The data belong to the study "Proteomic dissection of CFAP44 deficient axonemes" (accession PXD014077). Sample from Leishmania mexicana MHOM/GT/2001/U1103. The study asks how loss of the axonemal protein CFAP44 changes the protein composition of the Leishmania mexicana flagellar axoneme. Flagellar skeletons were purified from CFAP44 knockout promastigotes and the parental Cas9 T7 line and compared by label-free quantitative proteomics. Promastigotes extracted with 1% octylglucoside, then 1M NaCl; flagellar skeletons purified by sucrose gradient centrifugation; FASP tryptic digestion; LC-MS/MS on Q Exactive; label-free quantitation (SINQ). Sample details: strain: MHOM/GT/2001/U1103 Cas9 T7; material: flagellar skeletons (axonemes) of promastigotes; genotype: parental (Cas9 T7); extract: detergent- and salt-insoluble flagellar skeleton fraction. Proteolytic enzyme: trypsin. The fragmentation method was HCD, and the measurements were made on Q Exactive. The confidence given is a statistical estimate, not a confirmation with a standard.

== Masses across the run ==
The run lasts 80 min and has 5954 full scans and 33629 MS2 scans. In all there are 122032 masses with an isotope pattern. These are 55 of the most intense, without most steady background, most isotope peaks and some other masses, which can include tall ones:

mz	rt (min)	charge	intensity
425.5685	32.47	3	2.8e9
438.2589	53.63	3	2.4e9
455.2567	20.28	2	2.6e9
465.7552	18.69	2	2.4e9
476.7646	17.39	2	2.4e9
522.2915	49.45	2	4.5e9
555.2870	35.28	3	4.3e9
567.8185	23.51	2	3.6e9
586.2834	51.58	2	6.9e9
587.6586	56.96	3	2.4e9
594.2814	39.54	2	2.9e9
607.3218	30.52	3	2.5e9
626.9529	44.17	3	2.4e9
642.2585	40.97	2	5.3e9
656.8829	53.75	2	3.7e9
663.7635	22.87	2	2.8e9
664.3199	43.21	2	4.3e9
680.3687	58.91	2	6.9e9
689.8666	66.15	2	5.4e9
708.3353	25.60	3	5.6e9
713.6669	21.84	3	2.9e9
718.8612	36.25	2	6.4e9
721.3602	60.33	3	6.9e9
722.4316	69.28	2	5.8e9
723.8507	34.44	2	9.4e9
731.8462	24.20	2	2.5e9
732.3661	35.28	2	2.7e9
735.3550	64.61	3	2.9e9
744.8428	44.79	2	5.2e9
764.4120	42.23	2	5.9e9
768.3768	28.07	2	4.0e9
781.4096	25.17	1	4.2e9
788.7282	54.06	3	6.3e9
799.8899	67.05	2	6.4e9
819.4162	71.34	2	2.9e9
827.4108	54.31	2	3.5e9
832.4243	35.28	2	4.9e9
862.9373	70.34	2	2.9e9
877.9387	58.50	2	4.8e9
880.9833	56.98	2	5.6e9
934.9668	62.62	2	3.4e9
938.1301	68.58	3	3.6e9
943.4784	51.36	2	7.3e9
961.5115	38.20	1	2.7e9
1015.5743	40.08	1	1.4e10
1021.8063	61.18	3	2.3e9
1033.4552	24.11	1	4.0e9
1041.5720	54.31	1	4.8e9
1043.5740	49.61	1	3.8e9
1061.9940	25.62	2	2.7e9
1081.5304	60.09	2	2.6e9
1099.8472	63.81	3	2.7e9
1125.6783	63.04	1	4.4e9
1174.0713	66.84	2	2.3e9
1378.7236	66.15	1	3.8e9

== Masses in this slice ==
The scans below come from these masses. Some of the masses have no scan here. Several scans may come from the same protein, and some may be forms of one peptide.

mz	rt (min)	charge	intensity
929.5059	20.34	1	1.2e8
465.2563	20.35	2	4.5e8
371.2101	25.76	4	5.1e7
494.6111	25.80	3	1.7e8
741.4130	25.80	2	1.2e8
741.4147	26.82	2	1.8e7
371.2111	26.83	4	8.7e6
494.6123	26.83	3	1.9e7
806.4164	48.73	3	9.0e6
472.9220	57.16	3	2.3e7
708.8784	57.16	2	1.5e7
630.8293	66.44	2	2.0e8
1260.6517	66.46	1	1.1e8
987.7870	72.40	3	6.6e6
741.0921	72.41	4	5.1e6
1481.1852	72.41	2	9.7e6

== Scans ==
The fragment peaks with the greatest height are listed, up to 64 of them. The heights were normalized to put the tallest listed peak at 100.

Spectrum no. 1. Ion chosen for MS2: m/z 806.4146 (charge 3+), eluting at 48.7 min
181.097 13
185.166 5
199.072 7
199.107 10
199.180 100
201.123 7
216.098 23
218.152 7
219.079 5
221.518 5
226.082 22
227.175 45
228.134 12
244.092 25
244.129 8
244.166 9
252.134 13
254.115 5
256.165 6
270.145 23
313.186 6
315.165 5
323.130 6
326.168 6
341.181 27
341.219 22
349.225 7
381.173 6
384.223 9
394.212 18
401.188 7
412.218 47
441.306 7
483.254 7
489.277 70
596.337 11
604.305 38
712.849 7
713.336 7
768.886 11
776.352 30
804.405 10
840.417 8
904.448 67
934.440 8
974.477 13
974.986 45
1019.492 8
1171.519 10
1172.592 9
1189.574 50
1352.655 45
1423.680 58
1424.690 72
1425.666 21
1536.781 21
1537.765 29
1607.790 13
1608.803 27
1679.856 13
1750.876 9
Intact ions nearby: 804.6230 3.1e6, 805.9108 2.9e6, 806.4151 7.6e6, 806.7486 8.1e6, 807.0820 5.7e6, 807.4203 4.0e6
Match: IINEPTAAAIAYGLDKGDDGKER [almost certain, 99%]
Protein: Heat shock 70 kDa protein (LMXM_28_2770, E9B099)
Labelled peaks: 199.180: a2 | 1424.690: y13 iso1 | 489.277: y4 | 904.448: y8 | 1423.680: y13 | 1189.574: y11 | 412.218: int PTAAA | 1352.655: y12 | 227.175: b2 | 604.305: y5 | 776.352: y7 | 341.181: int PTAA | 244.092: int NE | 270.145: int PTA | 216.098: int NE-28 | 226.082: int NE-18 | 341.219: b3 | 1536.781: y14 | 1607.790: y15 | 252.134: int PTA-18 | 181.097: int PT-18 | 974.477: y19^2 | 228.134: int IN | 768.886: y14^2 | 199.107: int PT | 804.405: y15^2 | 244.129: int DK | 256.165: int AAI | 315.165: int GKE

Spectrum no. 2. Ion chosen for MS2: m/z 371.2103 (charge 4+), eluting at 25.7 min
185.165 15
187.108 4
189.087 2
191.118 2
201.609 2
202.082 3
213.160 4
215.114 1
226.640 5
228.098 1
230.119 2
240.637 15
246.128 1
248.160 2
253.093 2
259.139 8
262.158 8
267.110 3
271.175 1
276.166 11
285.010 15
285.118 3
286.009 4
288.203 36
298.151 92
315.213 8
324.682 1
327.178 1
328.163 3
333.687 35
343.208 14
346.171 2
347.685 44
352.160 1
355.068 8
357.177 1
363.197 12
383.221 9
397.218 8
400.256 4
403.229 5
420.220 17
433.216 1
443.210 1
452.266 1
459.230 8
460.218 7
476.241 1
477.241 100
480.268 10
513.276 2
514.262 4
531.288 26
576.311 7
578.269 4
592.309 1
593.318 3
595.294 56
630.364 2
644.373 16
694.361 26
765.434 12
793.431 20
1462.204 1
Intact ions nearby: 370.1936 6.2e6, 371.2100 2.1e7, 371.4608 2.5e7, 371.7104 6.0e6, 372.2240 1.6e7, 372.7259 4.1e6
Match: RSVHDVVLVGGSTR [almost certain, 99%]
Protein: Heat shock 70 kDa protein (LMXM_28_2770, E9B099)
Labelled peaks: 477.241: y5 | 298.151: b5^2 | 595.294: b5 | 347.685: b6^2 | 694.361: b6 | 793.431: b7 | 420.220: y4 | 240.637: b4^2 | 185.165: int VL-28 | 343.208: b3 | 363.197: y3 | 765.434: a7 | 276.166: y2 | 480.268: b4 | 397.218: b7^2 | 459.230: y5-18 | 315.213: a3 | 259.139: y2-17 | 460.218: y5-17 | 576.311: y6 | 187.108: int SV | 578.269: b5-17 | 213.160: int VL | 202.082: int GGS | 346.171: y3-17 | 253.093: int HD | 230.119: y5-18^2 | 201.609: y4-18^2 | 189.087: int ST | 352.160: int VHD

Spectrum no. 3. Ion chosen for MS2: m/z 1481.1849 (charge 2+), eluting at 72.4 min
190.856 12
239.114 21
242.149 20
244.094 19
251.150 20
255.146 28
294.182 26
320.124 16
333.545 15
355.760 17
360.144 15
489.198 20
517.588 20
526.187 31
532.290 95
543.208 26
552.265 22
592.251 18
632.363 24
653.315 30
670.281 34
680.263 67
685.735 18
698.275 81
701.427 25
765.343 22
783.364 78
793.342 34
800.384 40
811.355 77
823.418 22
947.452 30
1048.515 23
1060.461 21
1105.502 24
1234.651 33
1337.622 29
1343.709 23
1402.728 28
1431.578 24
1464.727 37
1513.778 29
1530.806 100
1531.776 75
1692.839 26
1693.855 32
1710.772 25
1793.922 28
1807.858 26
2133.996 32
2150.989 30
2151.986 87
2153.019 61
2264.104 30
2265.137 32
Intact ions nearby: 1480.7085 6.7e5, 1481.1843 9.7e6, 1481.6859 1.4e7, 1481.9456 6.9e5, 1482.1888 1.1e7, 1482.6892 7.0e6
Match: ATN(+0.98)GDTHLGGEDFDNRLVTFFTEEFK [highly likely, 85%]
Protein: Heat shock 70 kDa protein (LMXM_28_2770, E9B099)
Labelled peaks: 1530.806: y12 | 698.275: b7 | 783.364: y6-17 | 811.355: b8 | 680.263: b7-18 | 800.384: y6 | 793.342: b8-18 | 670.281: a7 | 2133.996: y18-17 | 653.315: y5 | 2264.104: y19 | 2150.989: y18 | 947.452: y7 | 1337.622: y23^2 | 1513.778: y12-17 | 543.208: b6-18 | 294.182: y2 | 1431.578: b14 | 1048.515: y8 | 552.265: y4 | 823.418: y13^2 | 239.114: int TH | 251.150: int HL | 244.094: int GGE

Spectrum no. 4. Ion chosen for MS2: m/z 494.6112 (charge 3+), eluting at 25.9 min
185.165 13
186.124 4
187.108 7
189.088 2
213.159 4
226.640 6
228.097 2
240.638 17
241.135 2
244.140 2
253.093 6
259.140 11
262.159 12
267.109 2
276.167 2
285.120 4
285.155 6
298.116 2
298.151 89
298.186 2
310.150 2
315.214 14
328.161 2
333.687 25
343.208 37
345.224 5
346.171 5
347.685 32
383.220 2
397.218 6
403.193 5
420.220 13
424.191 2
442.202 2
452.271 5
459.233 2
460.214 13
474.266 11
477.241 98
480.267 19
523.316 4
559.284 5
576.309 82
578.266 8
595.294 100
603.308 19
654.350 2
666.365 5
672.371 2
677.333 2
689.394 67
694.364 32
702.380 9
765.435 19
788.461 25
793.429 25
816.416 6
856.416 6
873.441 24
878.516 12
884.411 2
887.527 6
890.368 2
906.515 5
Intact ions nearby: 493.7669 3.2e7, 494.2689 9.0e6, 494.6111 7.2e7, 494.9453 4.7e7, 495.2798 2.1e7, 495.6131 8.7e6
Same neutral mass as scan 2, in a different charge state and at about the same time. Shared peaks include scan 2's b6, b6^2, b7, b7^2, y2, y4, y5 and y6.
Match: RSVHDVVLVGGSTR [almost certain, 99%]
Protein: Heat shock 70 kDa protein (LMXM_28_2770, E9B099)
Labelled peaks: 595.294: b5 | 477.241: y5 | 298.151: b5^2 | 576.309: y6 | 689.394: y7 | 343.208: b3 | 694.364: b6 | 347.685: b6^2 | 788.461: y8 | 793.429: b7 | 480.267: b4 | 765.435: a7 | 240.638: b4^2 | 315.214: a3 | 420.220: y4 | 185.165: int VL-28 | 460.214: y5-17 | 878.516: a8 | 259.140: y2-17 | 578.266: b5-17 | 187.108: int SV | 397.218: b7^2 | 253.093: int HD | 887.527: y9 | 906.515: b8 | 559.284: y6-17 | 346.171: y3-17 | 403.193: y4-17 | 666.365: a6 | 452.271: a4 | 213.159: int VL | 654.350: b13^2 | 189.088: int ST | 276.167: y2 | 244.140: b2 | 459.233: y5-18 | 677.333: b6-17 | 672.371: y7-17

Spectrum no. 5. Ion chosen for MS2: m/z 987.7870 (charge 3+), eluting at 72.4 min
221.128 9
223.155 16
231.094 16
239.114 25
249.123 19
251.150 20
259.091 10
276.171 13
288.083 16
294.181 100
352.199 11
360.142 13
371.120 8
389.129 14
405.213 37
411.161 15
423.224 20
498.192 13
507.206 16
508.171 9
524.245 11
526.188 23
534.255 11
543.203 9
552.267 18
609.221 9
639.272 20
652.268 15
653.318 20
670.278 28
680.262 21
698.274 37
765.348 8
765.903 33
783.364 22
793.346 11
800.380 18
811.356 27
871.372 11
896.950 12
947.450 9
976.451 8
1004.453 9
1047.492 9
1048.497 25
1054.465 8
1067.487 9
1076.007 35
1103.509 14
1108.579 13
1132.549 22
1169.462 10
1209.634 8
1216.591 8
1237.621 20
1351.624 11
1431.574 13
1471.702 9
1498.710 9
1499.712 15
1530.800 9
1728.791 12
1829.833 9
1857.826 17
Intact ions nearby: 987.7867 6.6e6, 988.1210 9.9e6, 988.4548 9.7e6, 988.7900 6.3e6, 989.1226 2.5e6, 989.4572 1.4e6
The same neutral mass as scan 3, in a different charge state and at about the same time. The peaks in common include scan 3's b14, y2, y4, y5, y6, y7, y8 and y12.
Match: ATN(+0.98)GDTHLGGEDFDNRLVTFFTEEFK [more likely than not, 80%]
Protein: Heat shock 70 kDa protein (LMXM_28_2770, E9B099), if the peptide is right
Labelled peaks: 294.181: y2 | 405.213: y3-18 | 698.274: b7 | 1076.007: y18^2 | 765.903: y12^2 | 670.278: a7 | 811.356: b8 | 239.114: int TH | 1048.497: y8 | 783.364: y6-17 | 1132.549: y19^2 | 680.262: b7-18 | 251.150: int HL | 423.224: y3 | 653.318: y5 | 249.123: int TF | 800.380: y6 | 552.267: y4 | 507.206: int FTEE | 223.155: int HL-28 | 288.083: int N(+0.98)GD | 411.161: int GDTH | 389.129: int TN(+0.98)GD | 276.171: y2-18 | 360.142: int TEE | 1431.574: b14 | 896.950: y14^2 | 352.199: int THL | 534.255: y4-18 | 793.346: b8-18 | 1169.462: b12 | 259.091: int EE | 1530.800: y12 | 947.450: y7 | 543.203: b6-18 | 221.128: int TF-28 | 1047.492: y17^2 | 1067.487: y18-17^2

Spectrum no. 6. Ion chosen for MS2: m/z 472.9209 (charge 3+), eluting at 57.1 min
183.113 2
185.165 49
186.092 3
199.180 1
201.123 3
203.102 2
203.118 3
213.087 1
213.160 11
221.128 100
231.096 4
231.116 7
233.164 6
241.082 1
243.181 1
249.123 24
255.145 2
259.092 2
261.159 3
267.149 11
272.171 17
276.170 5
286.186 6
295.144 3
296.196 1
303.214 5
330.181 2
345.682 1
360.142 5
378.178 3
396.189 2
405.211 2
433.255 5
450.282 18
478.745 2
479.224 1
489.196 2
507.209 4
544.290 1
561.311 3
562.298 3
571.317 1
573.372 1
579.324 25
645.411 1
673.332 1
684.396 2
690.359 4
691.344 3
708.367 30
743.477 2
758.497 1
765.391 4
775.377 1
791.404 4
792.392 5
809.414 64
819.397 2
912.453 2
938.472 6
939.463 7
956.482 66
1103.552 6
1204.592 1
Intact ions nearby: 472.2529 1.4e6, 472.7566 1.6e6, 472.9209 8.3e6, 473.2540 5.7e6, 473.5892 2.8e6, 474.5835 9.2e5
Match: LVTFFTEEFKR [almost certain, 99%]
Protein: Heat shock 70 kDa protein (LMXM_28_2770, E9B099)
Labelled peaks: 221.128: int TF-28 | 956.482: y7 | 809.414: y6 | 185.165: a2 | 708.367: y5 | 579.324: y4 | 249.123: int TF | 450.282: y3 | 267.149: int FF-28 | 213.160: b2 | 939.463: y7-17 | 1103.552: y8 | 938.472: y7-18 | 286.186: y2-17 | 792.392: y6-17 | 360.142: int TEE | 303.214: y2 | 433.255: y3-17 | 276.170: int FK | 690.359: y5-18 | 791.404: y6-18 | 507.209: int FTEE | 231.096: int TE | 201.123: int VT | 295.144: int FF | 378.178: int TFF-18 | 691.344: y5-17 | 562.298: y4-17 | 561.311: y4-18 | 405.211: y6^2 | 396.189: int TFF | 203.102: int TE-28 | 478.745: y7^2 | 183.113: int VT-18 | 259.092: int EE | 345.682: y5-18^2 | 1204.592: y9 | 213.087: int TE-18 | 296.196: b3-18 | 241.082: int EE-18

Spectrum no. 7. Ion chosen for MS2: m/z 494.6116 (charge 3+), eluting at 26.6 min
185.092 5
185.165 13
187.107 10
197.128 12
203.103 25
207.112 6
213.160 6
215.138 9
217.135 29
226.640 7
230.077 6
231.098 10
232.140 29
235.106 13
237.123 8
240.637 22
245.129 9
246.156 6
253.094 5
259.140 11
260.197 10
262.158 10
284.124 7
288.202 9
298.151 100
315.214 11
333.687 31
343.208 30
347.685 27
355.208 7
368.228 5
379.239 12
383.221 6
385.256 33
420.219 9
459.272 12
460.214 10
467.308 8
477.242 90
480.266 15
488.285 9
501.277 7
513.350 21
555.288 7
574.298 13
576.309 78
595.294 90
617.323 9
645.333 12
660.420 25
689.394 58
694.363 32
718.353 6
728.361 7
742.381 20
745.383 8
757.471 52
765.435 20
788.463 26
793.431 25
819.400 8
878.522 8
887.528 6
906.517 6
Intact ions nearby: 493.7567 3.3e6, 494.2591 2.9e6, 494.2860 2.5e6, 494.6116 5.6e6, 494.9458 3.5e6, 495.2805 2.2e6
Same neutral mass as scan 2, in a different charge state. Recurring here: scan 2's b5, b5^2, b6, b6^2, b7, y4, y5 and y6.
Match: RSVHDVVLVGGSTR [almost certain, 99%]
Protein: Heat shock 70 kDa protein (LMXM_28_2770, E9B099)
Labelled peaks: 298.151: b5^2 | 595.294: b5 | 477.242: y5 | 576.309: y6 | 689.394: y7 | 694.363: b6 | 343.208: b3 | 347.685: b6^2 | 788.463: y8 | 793.431: b7 | 240.637: b4^2 | 765.435: a7 | 480.266: b4 | 185.165: int VL-28 | 315.214: a3 | 259.140: y2-17 | 460.214: y5-17 | 187.107: int SV | 420.219: y4 | 878.522: a8 | 213.160: int VL | 906.517: b8 | 887.528: y9 | 253.094: int HD

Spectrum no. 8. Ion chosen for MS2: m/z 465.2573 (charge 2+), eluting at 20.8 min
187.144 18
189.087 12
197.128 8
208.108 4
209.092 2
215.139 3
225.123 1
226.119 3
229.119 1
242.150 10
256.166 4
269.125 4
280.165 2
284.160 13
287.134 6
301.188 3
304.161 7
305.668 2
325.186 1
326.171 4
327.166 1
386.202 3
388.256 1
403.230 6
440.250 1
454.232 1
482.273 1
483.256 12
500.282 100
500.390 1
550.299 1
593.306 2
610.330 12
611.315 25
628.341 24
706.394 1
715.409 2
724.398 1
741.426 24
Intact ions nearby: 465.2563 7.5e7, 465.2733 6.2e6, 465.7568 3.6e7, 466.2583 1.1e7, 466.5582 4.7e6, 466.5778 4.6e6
Match: STIQPVER [almost certain, 99%]
Protein: Heat shock 70 kDa protein (LMXM_28_2770, E9B099)
Labelled peaks: 500.282: y4 | 611.315: y5-17 | 741.426: y6 | 628.341: y5 | 187.144: int TI-28 | 284.160: b3-18 | 610.330: y5-18 | 189.087: b2 | 483.256: y4-17 | 242.150: int IQ | 197.128: int PV | 304.161: y2 | 403.230: y3 | 287.134: y2-17 | 326.171: int PVE | 226.119: int QP | 386.202: y3-17 | 215.139: int TI | 305.668: y5-18^2 | 440.250: int TIQP | 482.273: y4-18 | 325.186: int QPV | 454.232: int QPVE | 229.119: int VE | 724.398: y6-17

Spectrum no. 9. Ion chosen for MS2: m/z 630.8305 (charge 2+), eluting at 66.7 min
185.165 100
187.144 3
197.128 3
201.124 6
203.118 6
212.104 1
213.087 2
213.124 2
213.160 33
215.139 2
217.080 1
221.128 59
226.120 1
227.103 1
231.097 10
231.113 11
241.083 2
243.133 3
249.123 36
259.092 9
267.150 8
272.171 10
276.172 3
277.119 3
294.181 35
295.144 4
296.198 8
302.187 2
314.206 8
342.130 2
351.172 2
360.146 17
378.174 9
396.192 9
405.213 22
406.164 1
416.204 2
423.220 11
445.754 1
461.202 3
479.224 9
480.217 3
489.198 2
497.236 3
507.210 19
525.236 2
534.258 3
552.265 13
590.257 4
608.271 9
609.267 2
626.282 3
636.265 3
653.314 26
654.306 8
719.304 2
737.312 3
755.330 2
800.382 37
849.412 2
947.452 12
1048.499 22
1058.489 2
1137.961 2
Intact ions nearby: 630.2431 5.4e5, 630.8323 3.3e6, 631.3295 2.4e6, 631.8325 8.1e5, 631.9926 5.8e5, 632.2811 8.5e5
Compared with scan 6, the neutral mass is about 156.09 Da lighter. The peaks in common include that scan's b2. Moved by the same mass: scan 6's y3 to 294.181 (y2 here), y4 to 423.220 (y3 here), y5 to 552.265 (y4 here), y6 to 653.314 (y5 here), y7 to 800.382 (y6 here).
Match: LVTFFTEEFK [almost certain, 99%]
Protein: Heat shock 70 kDa protein (LMXM_28_2770, E9B099)
Labelled peaks: 185.165: a2 | 221.128: int TF-28 | 800.382: y6 | 249.123: int TF | 294.181: y2 | 213.160: b2 | 653.314: y5 | 405.213: y3-18 | 1048.499: y8 | 507.210: int FTEE | 552.265: y4 | 947.452: y7 | 231.113: int TF-18 | 423.220: y3 | 231.097: int TE | 259.092: int EE | 396.192: int TFF | 267.150: int FF-28 | 296.198: b3-18 | 314.206: b3 | 201.124: int VT | 295.144: int FF | 534.258: y4-18 | 276.172: y2-18 | 277.119: int EF | 497.236: int TFFT | 213.087: int TE-18 | 241.083: int EE-18 | 525.236: int FFTE

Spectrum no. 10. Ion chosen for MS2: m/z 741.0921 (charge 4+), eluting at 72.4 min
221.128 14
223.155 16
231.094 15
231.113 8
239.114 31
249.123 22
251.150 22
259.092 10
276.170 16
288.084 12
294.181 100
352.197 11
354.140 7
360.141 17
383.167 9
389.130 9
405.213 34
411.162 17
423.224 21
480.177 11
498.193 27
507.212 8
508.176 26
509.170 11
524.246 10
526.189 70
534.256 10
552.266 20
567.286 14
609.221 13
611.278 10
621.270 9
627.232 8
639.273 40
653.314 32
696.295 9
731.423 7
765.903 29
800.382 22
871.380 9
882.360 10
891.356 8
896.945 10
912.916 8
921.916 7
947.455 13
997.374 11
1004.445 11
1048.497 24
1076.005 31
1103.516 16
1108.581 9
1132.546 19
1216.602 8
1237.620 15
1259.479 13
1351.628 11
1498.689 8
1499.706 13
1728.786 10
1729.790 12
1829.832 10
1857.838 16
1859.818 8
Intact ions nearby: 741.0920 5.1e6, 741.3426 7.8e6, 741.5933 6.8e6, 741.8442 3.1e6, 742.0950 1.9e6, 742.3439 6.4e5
Same neutral mass as scan 3, at another charge and at about the same time. Recurring here: scan 3's y2, y4, y5, y6, y7 and y8.
Match: ATN(+0.98)GDTHLGGEDFDNRLVTFFTEEFK [highly likely, 85%]
Protein: Heat shock 70 kDa protein (LMXM_28_2770, E9B099)
Labelled peaks: 294.181: y2 | 405.213: y3-18 | 653.314: y5 | 1076.005: y18^2 | 765.903: y12^2 | 1048.497: y8 | 800.382: y6 | 423.224: y3 | 552.266: y4 | 1132.546: y19^2 | 411.162: int GDTH | 360.141: int TEE | 276.170: y2-18 | 947.455: y7 | 288.084: int N(+0.98)GD | 352.197: int THL | 896.945: y14^2 | 534.256: y4-18 | 389.130: int TN(+0.98)GD | 507.212: int FTEE | 354.140: int DTH

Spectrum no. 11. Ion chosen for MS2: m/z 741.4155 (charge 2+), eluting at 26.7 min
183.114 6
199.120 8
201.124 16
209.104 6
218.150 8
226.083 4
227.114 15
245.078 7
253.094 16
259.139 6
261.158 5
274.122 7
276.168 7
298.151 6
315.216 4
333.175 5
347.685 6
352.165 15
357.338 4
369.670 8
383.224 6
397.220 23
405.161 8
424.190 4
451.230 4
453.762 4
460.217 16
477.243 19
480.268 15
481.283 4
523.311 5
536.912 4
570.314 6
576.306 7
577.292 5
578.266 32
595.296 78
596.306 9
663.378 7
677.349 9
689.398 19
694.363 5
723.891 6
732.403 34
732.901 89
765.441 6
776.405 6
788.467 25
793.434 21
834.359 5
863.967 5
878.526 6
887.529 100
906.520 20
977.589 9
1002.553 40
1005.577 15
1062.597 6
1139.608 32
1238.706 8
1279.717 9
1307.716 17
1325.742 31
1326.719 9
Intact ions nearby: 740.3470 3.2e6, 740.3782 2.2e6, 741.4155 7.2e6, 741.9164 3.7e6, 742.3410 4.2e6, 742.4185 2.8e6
The same neutral mass as scan 7, in a different charge state and at about the same time. The peaks in common include scan 7's b6, b7, b8, y5, y6, y7, y8 and y9.
Match: RSVHDVVLVGGSTR [almost certain, 99%]
Protein: Heat shock 70 kDa protein (LMXM_28_2770, E9B099)
Labelled peaks: 887.529: y9 | 732.901: parent-17^2 | 595.296: b5 | 1002.553: y10 | 732.403: parent-18^2 | 1139.608: y11 | 578.266: b5-17 | 1325.742: y13 | 788.467: y8 | 397.220: b7^2 | 793.434: b7 | 906.520: b8 | 689.398: y7 | 477.243: y5 | 1307.716: b13 | 460.217: y5-17 | 253.094: int HD | 1005.577: b9 | 227.114: b2-17 | 480.268: b4 | 352.165: int VHD | 1279.717: a13 | 677.349: b6-17 | 977.589: a9 | 1238.706: y12 | 276.168: y2 | 576.306: y6 | 259.139: y2-17 | 776.405: b7-17 | 570.314: y11^2 | 1062.597: b10 | 765.441: a7 | 878.526: a8 | 694.363: b6 | 577.292: b5-18 | 453.762: b8^2 | 315.216: a3 | 451.230: int VHDV

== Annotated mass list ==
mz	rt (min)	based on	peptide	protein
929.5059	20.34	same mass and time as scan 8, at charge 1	STIQPVER	Heat shock 70 kDa protein (E9B099)
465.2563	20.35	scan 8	STIQPVER	Heat shock 70 kDa protein (E9B099)
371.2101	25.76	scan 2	RSVHDVVLVGGSTR	Heat shock 70 kDa protein (E9B099)
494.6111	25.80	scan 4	RSVHDVVLVGGSTR	Heat shock 70 kDa protein (E9B099)
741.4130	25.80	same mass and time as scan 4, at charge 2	RSVHDVVLVGGSTR	Heat shock 70 kDa protein (E9B099)
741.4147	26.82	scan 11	RSVHDVVLVGGSTR	Heat shock 70 kDa protein (E9B099)
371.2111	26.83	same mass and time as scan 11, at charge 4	RSVHDVVLVGGSTR	Heat shock 70 kDa protein (E9B099)
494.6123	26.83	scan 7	RSVHDVVLVGGSTR	Heat shock 70 kDa protein (E9B099)
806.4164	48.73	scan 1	IINEPTAAAIAYGLDKGDDGKER	Heat shock 70 kDa protein (E9B099)
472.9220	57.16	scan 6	LVTFFTEEFKR	Heat shock 70 kDa protein (E9B099)
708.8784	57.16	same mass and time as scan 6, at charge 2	LVTFFTEEFKR	Heat shock 70 kDa protein (E9B099)
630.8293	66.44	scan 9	LVTFFTEEFK	Heat shock 70 kDa protein (E9B099)
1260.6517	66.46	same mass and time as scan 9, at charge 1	LVTFFTEEFK	Heat shock 70 kDa protein (E9B099)
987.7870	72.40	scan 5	ATN(+0.98)GDTHLGGEDFDNRLVTFFTEEFK (uncertain)	Heat shock 70 kDa protein (E9B099), if the peptide is right
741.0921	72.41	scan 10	ATN(+0.98)GDTHLGGEDFDNRLVTFFTEEFK	Heat shock 70 kDa protein (E9B099)
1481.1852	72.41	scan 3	ATN(+0.98)GDTHLGGEDFDNRLVTFFTEEFK	Heat shock 70 kDa protein (E9B099)

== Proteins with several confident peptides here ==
- Scans 1, 2, 3, 4, 6, 7, 8, 9, 10 and 11: 6 peptides of Heat shock 70 kDa protein (LMXM_28_2770, E9B099). These scans cover residues 173-195, 223-249, 315-322 and 332-345 of its 654 residues. Scan 5 may belong here too.